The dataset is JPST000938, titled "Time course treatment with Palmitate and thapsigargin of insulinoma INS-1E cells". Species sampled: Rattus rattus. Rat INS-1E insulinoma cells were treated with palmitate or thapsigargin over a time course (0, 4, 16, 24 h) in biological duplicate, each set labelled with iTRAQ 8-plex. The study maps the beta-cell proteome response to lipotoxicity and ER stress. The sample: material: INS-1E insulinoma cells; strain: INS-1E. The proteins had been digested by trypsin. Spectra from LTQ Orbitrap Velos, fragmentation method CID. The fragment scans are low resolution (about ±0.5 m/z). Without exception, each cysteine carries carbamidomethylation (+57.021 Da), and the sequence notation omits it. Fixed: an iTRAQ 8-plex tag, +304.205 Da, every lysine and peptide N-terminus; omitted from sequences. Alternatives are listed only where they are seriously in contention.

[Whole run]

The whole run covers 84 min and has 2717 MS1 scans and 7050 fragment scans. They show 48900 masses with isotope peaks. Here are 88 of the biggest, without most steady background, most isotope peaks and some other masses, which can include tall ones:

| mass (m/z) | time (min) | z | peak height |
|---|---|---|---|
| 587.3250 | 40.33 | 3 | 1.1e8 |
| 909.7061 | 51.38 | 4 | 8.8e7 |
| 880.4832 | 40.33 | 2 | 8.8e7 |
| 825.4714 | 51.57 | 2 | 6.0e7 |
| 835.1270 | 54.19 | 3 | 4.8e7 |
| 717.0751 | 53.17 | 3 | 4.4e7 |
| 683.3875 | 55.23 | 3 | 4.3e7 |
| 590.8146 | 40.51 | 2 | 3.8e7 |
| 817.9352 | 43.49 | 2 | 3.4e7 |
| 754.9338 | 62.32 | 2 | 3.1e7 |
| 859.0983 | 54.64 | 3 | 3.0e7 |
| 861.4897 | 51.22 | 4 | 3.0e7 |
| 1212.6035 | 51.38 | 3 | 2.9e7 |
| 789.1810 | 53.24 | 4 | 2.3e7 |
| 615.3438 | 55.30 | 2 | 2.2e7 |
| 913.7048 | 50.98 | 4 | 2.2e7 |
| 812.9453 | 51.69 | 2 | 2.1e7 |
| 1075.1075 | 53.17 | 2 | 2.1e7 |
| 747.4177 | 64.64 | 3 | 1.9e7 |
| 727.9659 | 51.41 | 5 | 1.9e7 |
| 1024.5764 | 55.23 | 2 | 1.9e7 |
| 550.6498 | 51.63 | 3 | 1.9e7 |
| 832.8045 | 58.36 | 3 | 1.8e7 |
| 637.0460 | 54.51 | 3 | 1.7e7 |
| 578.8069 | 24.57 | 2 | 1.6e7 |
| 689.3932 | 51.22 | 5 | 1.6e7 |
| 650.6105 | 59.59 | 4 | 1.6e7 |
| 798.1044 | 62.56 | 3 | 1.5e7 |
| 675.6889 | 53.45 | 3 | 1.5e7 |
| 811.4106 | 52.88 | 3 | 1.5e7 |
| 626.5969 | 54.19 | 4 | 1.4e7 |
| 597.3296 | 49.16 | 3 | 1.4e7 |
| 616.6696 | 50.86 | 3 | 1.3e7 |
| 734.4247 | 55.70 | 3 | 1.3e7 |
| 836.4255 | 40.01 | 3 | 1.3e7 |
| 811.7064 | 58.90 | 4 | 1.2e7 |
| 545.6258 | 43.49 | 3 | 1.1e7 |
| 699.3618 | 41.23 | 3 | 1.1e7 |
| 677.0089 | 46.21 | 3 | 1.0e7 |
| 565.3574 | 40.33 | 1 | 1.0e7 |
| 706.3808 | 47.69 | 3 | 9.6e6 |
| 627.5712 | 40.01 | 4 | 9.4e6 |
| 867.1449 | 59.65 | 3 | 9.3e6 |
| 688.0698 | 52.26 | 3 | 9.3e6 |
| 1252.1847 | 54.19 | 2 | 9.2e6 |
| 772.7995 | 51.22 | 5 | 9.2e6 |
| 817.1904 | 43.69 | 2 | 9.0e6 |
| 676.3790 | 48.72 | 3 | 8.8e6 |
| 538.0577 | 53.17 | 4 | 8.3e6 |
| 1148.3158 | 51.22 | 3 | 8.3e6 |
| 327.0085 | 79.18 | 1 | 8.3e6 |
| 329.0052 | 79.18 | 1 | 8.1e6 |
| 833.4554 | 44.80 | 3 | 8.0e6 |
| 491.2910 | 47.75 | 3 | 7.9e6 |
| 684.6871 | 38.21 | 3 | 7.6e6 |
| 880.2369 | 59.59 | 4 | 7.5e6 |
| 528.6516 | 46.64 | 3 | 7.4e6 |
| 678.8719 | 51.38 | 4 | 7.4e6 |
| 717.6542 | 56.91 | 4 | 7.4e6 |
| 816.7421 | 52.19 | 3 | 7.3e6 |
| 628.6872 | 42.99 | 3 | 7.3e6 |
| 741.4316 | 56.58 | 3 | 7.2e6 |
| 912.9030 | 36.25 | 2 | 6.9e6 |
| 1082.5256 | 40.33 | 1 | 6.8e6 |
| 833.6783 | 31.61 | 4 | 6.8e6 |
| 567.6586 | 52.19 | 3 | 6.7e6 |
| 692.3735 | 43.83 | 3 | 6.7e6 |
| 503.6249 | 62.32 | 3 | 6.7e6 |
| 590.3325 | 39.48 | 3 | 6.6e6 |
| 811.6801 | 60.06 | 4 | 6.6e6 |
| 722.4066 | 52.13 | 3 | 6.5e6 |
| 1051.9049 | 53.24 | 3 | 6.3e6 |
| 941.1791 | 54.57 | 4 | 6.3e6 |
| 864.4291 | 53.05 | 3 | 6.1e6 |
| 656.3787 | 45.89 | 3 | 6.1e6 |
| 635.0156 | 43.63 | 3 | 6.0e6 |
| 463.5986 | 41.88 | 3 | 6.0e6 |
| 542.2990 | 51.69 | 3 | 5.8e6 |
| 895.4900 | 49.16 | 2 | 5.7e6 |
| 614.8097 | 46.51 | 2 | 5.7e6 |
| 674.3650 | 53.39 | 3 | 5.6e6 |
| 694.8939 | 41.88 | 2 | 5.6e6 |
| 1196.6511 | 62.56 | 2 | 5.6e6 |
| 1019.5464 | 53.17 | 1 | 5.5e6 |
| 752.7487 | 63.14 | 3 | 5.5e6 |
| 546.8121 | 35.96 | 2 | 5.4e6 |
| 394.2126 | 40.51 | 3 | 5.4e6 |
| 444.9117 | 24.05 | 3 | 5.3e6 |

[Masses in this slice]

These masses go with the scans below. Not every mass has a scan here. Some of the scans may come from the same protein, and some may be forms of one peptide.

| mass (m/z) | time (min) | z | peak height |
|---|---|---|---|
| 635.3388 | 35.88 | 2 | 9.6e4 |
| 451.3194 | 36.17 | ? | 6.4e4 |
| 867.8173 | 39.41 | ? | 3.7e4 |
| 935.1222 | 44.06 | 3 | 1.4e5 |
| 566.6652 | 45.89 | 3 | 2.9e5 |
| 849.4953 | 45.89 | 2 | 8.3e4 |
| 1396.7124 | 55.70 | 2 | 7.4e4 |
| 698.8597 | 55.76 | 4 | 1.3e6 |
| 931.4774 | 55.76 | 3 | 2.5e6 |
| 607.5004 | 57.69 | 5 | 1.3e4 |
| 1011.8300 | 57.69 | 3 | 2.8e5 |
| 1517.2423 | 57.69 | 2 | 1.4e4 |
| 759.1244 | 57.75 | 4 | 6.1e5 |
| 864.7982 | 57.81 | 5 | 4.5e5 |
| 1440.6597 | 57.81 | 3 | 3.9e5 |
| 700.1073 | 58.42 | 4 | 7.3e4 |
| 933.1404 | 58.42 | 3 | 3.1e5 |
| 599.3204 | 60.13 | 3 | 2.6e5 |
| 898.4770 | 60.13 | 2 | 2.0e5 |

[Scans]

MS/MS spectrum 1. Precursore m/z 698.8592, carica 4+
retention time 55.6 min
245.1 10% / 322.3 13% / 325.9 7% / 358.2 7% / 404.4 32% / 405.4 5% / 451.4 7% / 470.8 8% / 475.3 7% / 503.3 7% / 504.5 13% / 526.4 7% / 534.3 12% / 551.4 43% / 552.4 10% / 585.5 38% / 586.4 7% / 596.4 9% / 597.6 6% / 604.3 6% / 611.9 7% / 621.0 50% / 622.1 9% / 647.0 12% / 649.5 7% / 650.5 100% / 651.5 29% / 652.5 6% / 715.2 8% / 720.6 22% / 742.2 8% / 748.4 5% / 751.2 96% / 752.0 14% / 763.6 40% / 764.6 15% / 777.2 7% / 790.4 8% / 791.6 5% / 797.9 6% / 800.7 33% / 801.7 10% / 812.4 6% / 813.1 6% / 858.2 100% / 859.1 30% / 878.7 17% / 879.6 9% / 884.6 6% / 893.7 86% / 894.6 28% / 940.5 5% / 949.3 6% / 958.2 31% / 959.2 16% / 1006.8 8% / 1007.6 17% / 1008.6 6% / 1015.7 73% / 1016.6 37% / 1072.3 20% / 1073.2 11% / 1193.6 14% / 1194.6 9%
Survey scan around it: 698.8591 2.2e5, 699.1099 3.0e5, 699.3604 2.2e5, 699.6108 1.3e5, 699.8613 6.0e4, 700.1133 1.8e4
Assignment: VFVLDEADVM(ox)IATQGHQDQSIR (99%)
Fragment ions: 503.3 [y_4], 940.5 [y_8], 470.8 [y_8^2], 585.5 [y_10^2], 621.0 [y_11^2], 751.2 [y_13^2], 800.7 [y_14^2], 858.2 [y_15^2], 893.7 [y_16^2], 596.4 [y_16^3], 958.2 [y_17^2], 1015.7 [y_18^2], 1072.3 [y_19^2], 715.2 [y_19^3], 404.4 [b_1], 551.4 [b_2], 650.5 [b_3], 763.6 [b_4], 878.7 [b_5], 1007.6 [b_6], 504.5 [b_6^2], 1193.6 [b_8], 647.0 [b_9^2], 720.6 [b_10^2], 777.2 [b_11^2], 812.4 [b_12^2], 358.2 [y_3-NH3], 611.9 [y_11-H2O^2], 884.6 [y_16-H2O^2], 534.3 [y_14^3 or b_2-NH3], 405.4 [b_1 isotope], 552.4 [b_2 isotope], 651.5 [b_3 isotope], 764.6 [b_4 isotope], 879.6 [b_5 isotope], 1008.6 [b_6 isotope], 1194.6 [b_8 isotope]

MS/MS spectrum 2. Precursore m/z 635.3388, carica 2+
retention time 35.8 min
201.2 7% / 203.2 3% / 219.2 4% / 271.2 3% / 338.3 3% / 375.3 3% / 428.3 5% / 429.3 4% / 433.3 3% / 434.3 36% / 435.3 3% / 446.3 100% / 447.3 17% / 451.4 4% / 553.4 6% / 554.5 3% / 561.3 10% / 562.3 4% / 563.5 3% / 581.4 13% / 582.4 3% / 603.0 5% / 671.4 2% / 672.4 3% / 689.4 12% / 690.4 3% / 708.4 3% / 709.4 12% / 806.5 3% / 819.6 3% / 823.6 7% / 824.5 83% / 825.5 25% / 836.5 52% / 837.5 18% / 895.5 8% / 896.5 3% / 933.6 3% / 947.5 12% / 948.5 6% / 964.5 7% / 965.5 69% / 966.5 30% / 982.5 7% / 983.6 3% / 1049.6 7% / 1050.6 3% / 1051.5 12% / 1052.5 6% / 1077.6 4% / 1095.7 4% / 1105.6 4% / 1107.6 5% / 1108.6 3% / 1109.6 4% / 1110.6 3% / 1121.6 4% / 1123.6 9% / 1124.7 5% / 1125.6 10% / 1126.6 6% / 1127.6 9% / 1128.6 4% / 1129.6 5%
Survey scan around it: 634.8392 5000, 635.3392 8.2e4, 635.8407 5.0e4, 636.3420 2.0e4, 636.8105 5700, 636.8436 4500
Assignment: EFQDASLR (99%)
Fragment ions: 375.3 [y_3], 446.3 [y_4], 561.3 [y_5], 689.4 [y_6], 836.5 [y_7], 434.3 [b_1], 581.4 [b_2], 709.4 [b_3], 824.5 [b_4], 895.5 [b_5], 982.5 [b_6], 1095.7 [b_7], 271.2 [y_2-NH3], 428.3 [y_4-H2O], 671.4 [y_6-H2O], 672.4 [y_6-NH3], 806.5 [b_4-H2O], 964.5 [b_6-H2O], 965.5 [b_6-NH3], 1077.6 [b_7-H2O], 553.4 [a_2], 435.3 [b_1 isotope], 447.3 [y_4 isotope], 562.3 [y_5 isotope], 582.4 [b_2 isotope], 690.4 [y_6 isotope], 825.5 [b_4 isotope], 837.5 [y_7 isotope], 896.5 [b_5 isotope], 966.5 [b_6-NH3 isotope], 983.6 [b_6 isotope]

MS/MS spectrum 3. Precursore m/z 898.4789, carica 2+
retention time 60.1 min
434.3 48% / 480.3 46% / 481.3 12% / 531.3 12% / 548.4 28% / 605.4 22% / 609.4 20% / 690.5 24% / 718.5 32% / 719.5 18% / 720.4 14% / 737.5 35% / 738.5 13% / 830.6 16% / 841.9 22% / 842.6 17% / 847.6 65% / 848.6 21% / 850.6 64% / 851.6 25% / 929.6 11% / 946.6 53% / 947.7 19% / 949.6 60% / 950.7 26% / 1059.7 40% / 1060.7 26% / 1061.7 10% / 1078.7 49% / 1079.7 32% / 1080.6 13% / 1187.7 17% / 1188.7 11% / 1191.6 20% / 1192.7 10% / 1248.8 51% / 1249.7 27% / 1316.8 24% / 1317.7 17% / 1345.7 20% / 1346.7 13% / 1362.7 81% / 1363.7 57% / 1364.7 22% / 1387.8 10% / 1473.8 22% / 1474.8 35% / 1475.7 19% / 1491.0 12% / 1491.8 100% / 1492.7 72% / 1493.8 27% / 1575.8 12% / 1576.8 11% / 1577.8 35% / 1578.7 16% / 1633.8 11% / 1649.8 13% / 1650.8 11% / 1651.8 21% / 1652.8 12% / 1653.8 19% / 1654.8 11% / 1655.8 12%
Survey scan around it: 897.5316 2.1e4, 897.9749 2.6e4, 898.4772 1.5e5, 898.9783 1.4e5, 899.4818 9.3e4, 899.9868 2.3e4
Assignment: ENGLEVLQEAFSR (99%)
Fragment ions: 480.3 [y_4], 609.4 [y_5], 737.5 [y_6], 850.6 [y_7], 949.6 [y_8], 1078.7 [y_9], 1191.6 [y_10], 1248.8 [y_11], 1362.7 [y_12], 434.3 [b_1], 548.4 [b_2], 605.4 [b_3], 718.5 [b_4], 847.6 [b_5], 946.6 [b_6], 1059.7 [b_7], 1187.7 [b_8], 1316.8 [b_9], 1387.8 [b_10], 531.3 [b_2-NH3], 830.6 [b_5-NH3], 929.6 [b_6-NH3], 690.5 [a_4], 481.3 [y_4 isotope], 719.5 [b_4 isotope], 738.5 [y_6 isotope], 848.6 [b_5 isotope], 851.6 [y_7 isotope], 947.7 [b_6 isotope], 950.7 [y_8 isotope], 1079.7 [y_9 isotope], 1188.7 [b_8 isotope], 1192.7 [y_10 isotope], 1249.7 [y_11 isotope], 1317.7 [b_9 isotope], 1363.7 [y_12 isotope]

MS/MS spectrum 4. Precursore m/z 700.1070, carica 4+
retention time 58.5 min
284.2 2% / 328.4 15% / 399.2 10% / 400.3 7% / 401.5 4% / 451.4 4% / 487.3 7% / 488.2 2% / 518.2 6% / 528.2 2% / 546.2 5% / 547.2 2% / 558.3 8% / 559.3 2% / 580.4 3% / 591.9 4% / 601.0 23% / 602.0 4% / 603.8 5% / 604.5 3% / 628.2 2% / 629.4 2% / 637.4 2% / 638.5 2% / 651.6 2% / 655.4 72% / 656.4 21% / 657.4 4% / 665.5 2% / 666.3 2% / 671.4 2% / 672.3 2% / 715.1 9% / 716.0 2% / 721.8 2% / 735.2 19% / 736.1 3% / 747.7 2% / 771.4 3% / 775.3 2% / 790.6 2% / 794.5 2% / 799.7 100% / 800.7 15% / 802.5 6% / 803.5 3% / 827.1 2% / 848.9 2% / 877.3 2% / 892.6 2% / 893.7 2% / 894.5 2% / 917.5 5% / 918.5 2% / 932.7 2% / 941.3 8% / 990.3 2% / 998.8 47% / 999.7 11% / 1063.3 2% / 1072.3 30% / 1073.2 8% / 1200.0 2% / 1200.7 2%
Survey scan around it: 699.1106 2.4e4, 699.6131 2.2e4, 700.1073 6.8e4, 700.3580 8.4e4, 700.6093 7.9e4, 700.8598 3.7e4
Assignment: LIRDFQEYVEPGEDFPASPQR (99%)
Fragment ions: 487.3 [y_4], 558.3 [y_5], 655.4 [y_6], 328.4 [y_6^2], 917.5 [y_8], 1200.7 [y_11], 601.0 [y_11^2], 715.1 [y_13^2], 603.8 [b_7^2], 735.2 [b_9^2], 799.7 [b_10^2], 1072.3 [b_15^2], 637.4 [y_6-H2O], 998.8 [b_14^2 or y_17^2], 488.2 [y_4 isotope], 559.3 [y_5 isotope], 656.4 [y_6 isotope], 918.5 [y_8 isotope]

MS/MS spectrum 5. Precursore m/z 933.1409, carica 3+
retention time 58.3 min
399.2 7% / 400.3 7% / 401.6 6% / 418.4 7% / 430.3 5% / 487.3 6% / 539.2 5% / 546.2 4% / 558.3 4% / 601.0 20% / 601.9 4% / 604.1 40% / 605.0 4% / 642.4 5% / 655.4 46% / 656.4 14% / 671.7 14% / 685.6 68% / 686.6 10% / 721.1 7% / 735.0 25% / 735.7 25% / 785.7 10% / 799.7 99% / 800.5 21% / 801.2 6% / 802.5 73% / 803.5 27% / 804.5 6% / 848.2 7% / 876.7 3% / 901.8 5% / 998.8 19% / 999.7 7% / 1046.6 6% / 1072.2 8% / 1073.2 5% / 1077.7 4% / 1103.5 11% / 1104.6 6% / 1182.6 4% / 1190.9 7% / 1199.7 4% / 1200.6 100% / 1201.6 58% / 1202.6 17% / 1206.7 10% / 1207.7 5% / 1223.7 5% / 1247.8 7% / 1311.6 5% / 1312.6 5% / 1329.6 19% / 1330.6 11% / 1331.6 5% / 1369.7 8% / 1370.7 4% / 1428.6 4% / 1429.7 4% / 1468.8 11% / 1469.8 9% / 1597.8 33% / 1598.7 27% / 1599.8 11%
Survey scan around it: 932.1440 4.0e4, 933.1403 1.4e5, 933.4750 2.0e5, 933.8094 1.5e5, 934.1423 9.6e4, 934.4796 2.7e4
The same neutral mass as scan 4, at another charge and at about the same time. Recurring here: scan 4's b_9^2, b_10^2, b_15^2, y_4, y_5, y_6, y_11 and y_11^2.
Assignment: LIRDFQEYVEPGEDFPASPQR (99%)
Fragment ions: 400.3 [y_3], 487.3 [y_4], 558.3 [y_5], 655.4 [y_6], 1046.6 [y_9], 1103.5 [y_10], 1200.6 [y_11], 601.0 [y_11^2], 1329.6 [y_12], 1428.6 [y_13], 418.4 [b_1], 1077.7 [b_6], 1206.7 [b_7], 604.1 [b_7^2], 1369.7 [b_8], 685.6 [b_8^2], 1468.8 [b_9], 735.0 [b_9^2], 1597.8 [b_10], 799.7 [b_10^2], 848.2 [b_11^2], 876.7 [b_12^2], 1072.2 [b_15^2], 1199.7 [b_18^2], 1182.6 [y_11-H2O], 802.5 [b_4 or y_7], 998.8 [b_14^2 or y_17^2], 656.4 [y_6 isotope], 1104.6 [y_10 isotope], 1201.6 [y_11 isotope], 1207.7 [b_7 isotope], 1330.6 [y_12 isotope], 1370.7 [b_8 isotope], 1429.7 [y_13 isotope], 1469.8 [b_9 isotope], 1598.7 [b_10 isotope]

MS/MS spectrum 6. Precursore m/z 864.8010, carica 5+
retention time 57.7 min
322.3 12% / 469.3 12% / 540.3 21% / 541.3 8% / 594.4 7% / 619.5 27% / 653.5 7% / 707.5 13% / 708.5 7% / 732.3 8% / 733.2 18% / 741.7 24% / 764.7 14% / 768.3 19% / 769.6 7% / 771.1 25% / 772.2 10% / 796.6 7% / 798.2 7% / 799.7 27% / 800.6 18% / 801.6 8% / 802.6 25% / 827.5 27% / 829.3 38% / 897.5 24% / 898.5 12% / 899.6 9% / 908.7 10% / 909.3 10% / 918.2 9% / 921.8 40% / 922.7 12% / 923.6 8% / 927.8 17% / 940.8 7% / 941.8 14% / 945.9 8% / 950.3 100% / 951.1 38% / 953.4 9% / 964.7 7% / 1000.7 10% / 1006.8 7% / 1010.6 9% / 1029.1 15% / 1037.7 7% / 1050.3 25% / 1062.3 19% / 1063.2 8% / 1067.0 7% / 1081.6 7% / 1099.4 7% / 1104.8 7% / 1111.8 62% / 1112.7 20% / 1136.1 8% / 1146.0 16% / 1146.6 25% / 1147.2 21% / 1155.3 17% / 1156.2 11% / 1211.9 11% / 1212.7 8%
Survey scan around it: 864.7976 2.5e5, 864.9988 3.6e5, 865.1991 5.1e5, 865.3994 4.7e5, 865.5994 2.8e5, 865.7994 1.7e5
Assignment: M(ox)AAISESNINLCGSHCGVSIGEDGPSQM(diox)ALEDLAMFR (20%); alternatively M(ox)AAISESNINLCGSHCGVSIGEDGPSQMALEDLAM(diox)FR (10%)
Fragment ions for the leading candidate: 322.3 [y_2], 771.1 [y_13^2], 921.8 [y_16^2], 950.3 [y_17^2], 1006.8 [y_18^2], 1050.3 [y_19^2], 1099.4 [y_20^2], 594.4 [b_3], 707.5 [b_4], 1010.6 [b_7], 1062.3 [b_17^2], 1111.8 [b_18^2], 1155.3 [b_19^2], 1211.9 [b_20^2], 708.5 [b_4 isotope]

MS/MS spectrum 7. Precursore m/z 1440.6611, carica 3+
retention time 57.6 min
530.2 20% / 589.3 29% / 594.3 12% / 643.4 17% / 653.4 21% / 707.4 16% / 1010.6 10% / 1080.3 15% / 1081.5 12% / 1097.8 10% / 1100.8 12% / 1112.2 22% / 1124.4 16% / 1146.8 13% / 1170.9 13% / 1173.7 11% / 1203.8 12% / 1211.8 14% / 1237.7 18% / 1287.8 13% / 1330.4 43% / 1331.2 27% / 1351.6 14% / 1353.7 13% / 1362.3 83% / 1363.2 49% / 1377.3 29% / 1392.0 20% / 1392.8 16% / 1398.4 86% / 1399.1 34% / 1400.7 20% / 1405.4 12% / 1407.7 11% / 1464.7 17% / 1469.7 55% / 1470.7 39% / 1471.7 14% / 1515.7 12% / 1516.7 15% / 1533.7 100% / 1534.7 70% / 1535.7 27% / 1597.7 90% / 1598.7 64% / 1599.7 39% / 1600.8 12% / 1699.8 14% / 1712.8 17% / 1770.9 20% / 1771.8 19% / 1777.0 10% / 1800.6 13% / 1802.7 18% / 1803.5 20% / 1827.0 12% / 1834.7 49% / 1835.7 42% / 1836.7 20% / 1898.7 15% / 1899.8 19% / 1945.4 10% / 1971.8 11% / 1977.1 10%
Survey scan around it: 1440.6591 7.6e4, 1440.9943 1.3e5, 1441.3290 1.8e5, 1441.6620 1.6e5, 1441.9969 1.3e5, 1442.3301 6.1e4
Assignment: M(ox)AAISESNINLCGSHCGVSIGEDGPSQMALEDLAM(diox)FR (20%); alternatively M(ox)AAISESNINLCGSHCGVSIGEDGPSQM(diox)ALEDLAMFR (15%)
Fragment ions for the leading candidate: 1597.7 [y_14], 1712.8 [y_15], 1898.7 [y_17], 594.3 [b_3], 707.4 [b_4], 1010.6 [b_7], 1124.4 [b_8], 1237.7 [b_9], 1351.6 [b_10], 1464.7 [b_11], 1211.8 [b_20^2], 1362.3 [b_23^2], 1899.8 [y_17 isotope]

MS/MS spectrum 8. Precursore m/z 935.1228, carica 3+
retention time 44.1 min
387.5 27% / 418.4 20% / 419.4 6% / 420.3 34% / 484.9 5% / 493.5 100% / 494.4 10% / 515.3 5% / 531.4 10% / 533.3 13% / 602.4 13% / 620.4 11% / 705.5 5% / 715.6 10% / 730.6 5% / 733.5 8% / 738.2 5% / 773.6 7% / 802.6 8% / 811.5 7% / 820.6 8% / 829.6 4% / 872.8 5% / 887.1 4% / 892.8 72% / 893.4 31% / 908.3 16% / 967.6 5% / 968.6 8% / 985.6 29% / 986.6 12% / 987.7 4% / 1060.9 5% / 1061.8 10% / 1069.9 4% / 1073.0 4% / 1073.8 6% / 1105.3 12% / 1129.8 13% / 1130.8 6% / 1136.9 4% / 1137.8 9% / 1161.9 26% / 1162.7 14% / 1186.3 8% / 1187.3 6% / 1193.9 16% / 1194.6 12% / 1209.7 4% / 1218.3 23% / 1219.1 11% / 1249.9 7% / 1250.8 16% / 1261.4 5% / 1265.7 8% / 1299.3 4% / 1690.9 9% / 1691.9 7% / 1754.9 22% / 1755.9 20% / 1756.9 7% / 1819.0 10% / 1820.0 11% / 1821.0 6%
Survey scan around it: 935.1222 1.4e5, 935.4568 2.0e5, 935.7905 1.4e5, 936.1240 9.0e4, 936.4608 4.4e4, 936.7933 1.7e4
Assignment: ILAQMTGTEYM(diox)QDPDEEALRR (20%); alternatively ILAQM(diox)TGTEYMQDPDEEALRR (15%)
Fragment ions for the leading candidate: 515.3 [y_4], 773.6 [y_6], 387.5 [y_6^2], 985.6 [y_8], 493.5 [y_8^2], 892.8 [y_14^2], 1193.9 [y_20^2], 418.4 [b_1], 531.4 [b_2], 602.4 [b_3], 730.6 [b_4], 1249.9 [b_9], 1819.0 [b_13], 967.6 [y_8-H2O], 968.6 [y_8-NH3], 419.4 [b_1 isotope], 986.6 [y_8 isotope], 1820.0 [b_13 isotope]

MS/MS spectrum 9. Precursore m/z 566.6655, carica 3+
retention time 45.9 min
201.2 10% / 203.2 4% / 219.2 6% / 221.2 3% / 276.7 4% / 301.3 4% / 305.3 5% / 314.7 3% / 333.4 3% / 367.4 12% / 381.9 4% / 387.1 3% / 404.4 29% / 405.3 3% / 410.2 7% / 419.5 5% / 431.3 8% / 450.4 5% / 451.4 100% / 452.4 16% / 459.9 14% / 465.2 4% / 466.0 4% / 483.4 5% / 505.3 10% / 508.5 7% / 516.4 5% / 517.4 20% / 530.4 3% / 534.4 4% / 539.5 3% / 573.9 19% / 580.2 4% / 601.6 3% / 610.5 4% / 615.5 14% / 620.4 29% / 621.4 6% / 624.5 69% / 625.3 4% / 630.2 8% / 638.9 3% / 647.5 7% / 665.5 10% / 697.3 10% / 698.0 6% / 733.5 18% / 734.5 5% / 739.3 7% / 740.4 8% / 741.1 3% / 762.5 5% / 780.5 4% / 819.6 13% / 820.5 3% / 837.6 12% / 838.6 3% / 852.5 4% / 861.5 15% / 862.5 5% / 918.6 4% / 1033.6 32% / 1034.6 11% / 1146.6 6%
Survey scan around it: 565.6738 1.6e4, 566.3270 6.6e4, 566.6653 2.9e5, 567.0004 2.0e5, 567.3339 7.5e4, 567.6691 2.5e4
Assignment: VTDLQGDLTK (99%)
Fragment ions: 451.4 [y_1], 665.5 [y_3], 780.5 [y_4], 837.6 [y_5], 419.5 [y_5^2], 483.4 [y_6^2], 404.4 [b_1], 505.3 [b_2], 620.4 [b_3], 733.5 [b_4], 367.4 [b_4^2], 861.5 [b_5], 431.3 [b_5^2], 918.6 [b_6], 459.9 [b_6^2], 1033.6 [b_7], 517.4 [b_7^2], 1146.6 [b_8], 573.9 [b_8^2], 624.5 [b_9^2], 534.4 [y_2-H2O], 647.5 [y_3-H2O], 762.5 [y_4-H2O], 819.6 [y_5-H2O], 615.5 [b_9-H2O^2], 405.3 [b_1 isotope], 452.4 [y_1 isotope], 621.4 [b_3 isotope], 734.5 [b_4 isotope], 838.6 [y_5 isotope], 862.5 [b_5 isotope], 1034.6 [b_7 isotope]

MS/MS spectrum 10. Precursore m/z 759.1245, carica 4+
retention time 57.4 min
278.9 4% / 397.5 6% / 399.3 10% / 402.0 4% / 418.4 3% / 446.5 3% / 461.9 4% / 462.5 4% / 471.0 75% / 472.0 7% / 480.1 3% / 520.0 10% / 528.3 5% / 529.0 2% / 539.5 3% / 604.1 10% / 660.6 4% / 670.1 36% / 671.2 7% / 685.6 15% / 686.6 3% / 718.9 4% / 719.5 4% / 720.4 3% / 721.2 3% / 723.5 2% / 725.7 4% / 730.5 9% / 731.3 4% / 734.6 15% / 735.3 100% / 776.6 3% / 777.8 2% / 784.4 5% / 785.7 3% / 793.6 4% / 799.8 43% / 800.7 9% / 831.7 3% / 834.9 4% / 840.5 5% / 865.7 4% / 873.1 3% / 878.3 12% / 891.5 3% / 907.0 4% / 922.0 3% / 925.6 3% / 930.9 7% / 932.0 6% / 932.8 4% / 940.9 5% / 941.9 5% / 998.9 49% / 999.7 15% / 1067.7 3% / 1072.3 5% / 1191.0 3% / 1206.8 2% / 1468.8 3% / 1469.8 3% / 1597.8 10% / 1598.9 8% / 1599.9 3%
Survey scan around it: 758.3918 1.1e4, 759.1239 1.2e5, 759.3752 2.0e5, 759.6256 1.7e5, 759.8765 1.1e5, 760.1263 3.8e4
Relative to scan 5, this peptide measures about 236.07 Da heavier. The peaks in common include that scan's b_1, b_7, b_8^2, b_9, b_10 and b_10^2. Shifted by that mass, divided by the ion's charge: that scan's y_4 to 723.5 (y_5 here), y_6 to 891.5 (y_7 here), y_11^2 to 718.9 (y_12^2 here).
Assignment: LIRDFQEYVEPGEDFPAS(ph)PQRR (95%)
Fragment ions: 278.9 [y_4^2], 723.5 [y_5], 891.5 [y_7], 520.0 [y_8^2], 718.9 [y_12^2], 418.4 [b_1], 402.0 [b_4^2], 1206.8 [b_7], 685.6 [b_8^2], 1468.8 [b_9], 1597.8 [b_10], 799.8 [b_10^2], 940.9 [b_13^2], 998.9 [b_14^2], 793.6 [y_7-H3PO4], 471.0 [y_8-H3PO4^2], 528.3 [y_9-H3PO4^2], 1067.7 [y_18-H3PO4^2], 1191.0 [b_18-H3PO4^2], 604.1 [b_7^2 or y_15-H2O^3], 670.1 [y_11^2 or y_12-H3PO4^2], 1469.8 [b_9 isotope], 1598.9 [b_10 isotope]

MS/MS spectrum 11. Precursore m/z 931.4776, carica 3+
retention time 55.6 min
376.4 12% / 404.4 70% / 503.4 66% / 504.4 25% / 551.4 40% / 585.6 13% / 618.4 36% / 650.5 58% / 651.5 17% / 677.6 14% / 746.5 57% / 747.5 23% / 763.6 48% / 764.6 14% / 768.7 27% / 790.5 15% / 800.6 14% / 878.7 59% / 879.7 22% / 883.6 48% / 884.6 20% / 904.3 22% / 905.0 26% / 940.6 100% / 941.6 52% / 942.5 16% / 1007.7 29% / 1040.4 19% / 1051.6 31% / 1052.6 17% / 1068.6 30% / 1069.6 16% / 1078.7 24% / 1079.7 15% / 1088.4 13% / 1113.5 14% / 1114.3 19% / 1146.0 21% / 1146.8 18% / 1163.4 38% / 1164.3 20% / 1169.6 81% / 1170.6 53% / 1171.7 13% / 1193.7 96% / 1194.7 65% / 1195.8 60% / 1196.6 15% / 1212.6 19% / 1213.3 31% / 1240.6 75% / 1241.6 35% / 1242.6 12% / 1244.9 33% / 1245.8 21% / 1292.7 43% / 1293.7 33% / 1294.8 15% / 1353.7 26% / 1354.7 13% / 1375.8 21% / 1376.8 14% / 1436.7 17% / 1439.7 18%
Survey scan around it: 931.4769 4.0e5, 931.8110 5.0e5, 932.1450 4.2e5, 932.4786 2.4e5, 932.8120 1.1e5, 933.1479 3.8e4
The same neutral mass as scan 1, at another charge and at about the same time. The peaks in common include scan 1's b_4, b_5, b_6, b_8, y_4, y_8, y_10^2 and y_14^2.
Assignment: VFVLDEADVM(ox)IATQGHQDQSIR (99%)
Fragment ions: 503.4 [y_4], 618.4 [y_5], 746.5 [y_6], 883.6 [y_7], 940.6 [y_8], 1068.6 [y_9], 1169.6 [y_10], 585.6 [y_10^2], 1240.6 [y_11], 1353.7 [y_12], 800.6 [y_14^2], 404.4 [b_1], 551.4 [b_2], 650.5 [b_3], 763.6 [b_4], 878.7 [b_5], 1007.7 [b_6], 1078.7 [b_7], 1193.7 [b_8], 1292.7 [b_9], 1439.7 [b_10], 1088.4 [b_17^2], 1146.0 [b_18^2], 1051.6 [y_9-NH3], 376.4 [a_1], 677.6 [y_12^2 or y_18^3], 504.4 [y_4 isotope], 651.5 [b_3 isotope], 747.5 [y_6 isotope], 764.6 [b_4 isotope], 879.7 [b_5 isotope], 884.6 [y_7 isotope], 941.6 [y_8 isotope], 1052.6 [y_9-NH3 isotope], 1069.6 [y_9 isotope], 1079.7 [b_7 isotope], 1170.6 [y_10 isotope], 1194.7 [b_8 isotope], 1241.6 [y_11 isotope], 1293.7 [b_9 isotope], 1354.7 [y_12 isotope]

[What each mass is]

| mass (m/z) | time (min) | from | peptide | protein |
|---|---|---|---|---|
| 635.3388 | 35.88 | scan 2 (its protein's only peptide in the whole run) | EFQDASLR | Tbc1d1 (rests on one peptide) |
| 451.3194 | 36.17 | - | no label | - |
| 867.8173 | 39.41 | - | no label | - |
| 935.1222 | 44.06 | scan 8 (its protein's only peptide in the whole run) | ILAQMTGTEYM(diox)QDPDEEALRR (only a guess) | Ldb3, if the peptide is right (rests on one peptide) |
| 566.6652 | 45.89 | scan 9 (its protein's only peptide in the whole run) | VTDLQGDLTK | Wdr47 (rests on one peptide) |
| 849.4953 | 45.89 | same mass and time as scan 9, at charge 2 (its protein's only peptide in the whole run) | VTDLQGDLTK | Wdr47 (rests on one peptide) |
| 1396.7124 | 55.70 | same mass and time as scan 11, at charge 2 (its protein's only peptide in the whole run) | VFVLDEADVM(ox)IATQGHQDQSIR | Ddx19b (rests on one peptide) |
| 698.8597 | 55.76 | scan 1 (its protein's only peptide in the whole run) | VFVLDEADVM(ox)IATQGHQDQSIR | Ddx19b (rests on one peptide) |
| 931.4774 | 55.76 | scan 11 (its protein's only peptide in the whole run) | VFVLDEADVM(ox)IATQGHQDQSIR | Ddx19b (rests on one peptide) |
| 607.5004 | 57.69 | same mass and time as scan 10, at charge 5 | LIRDFQEYVEPGEDFPAS(ph)PQRR | Dync1li1 |
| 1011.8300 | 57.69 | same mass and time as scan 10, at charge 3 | LIRDFQEYVEPGEDFPAS(ph)PQRR | Dync1li1 |
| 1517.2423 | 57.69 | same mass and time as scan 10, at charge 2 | LIRDFQEYVEPGEDFPAS(ph)PQRR | Dync1li1 |
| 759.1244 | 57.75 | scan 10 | LIRDFQEYVEPGEDFPAS(ph)PQRR | Dync1li1 |
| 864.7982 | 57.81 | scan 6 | M(ox)AAISESNINLCGSHCGVSIGEDGPSQM(diox)ALEDLAMFR (only a guess) | Tkt, if the peptide is right |
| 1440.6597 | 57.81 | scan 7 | M(ox)AAISESNINLCGSHCGVSIGEDGPSQMALEDLAM(diox)FR (only a guess) | Tkt, if the peptide is right |
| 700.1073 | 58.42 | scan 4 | LIRDFQEYVEPGEDFPASPQR | Dync1li1 |
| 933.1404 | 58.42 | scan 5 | LIRDFQEYVEPGEDFPASPQR | Dync1li1 |
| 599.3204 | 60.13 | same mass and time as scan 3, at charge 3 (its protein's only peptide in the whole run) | ENGLEVLQEAFSR | Dnajc13 (rests on one peptide) |
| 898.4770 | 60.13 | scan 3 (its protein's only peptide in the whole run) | ENGLEVLQEAFSR | Dnajc13 (rests on one peptide) |

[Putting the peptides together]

- Scans 4, 5 and 10: 2 peptides of Cytoplasmic dynein 1 light intermediate chain 1 (Dync1li1, Q9QXU8, Rattus norvegicus). These scans cover residues 190-211 of its 523 residues.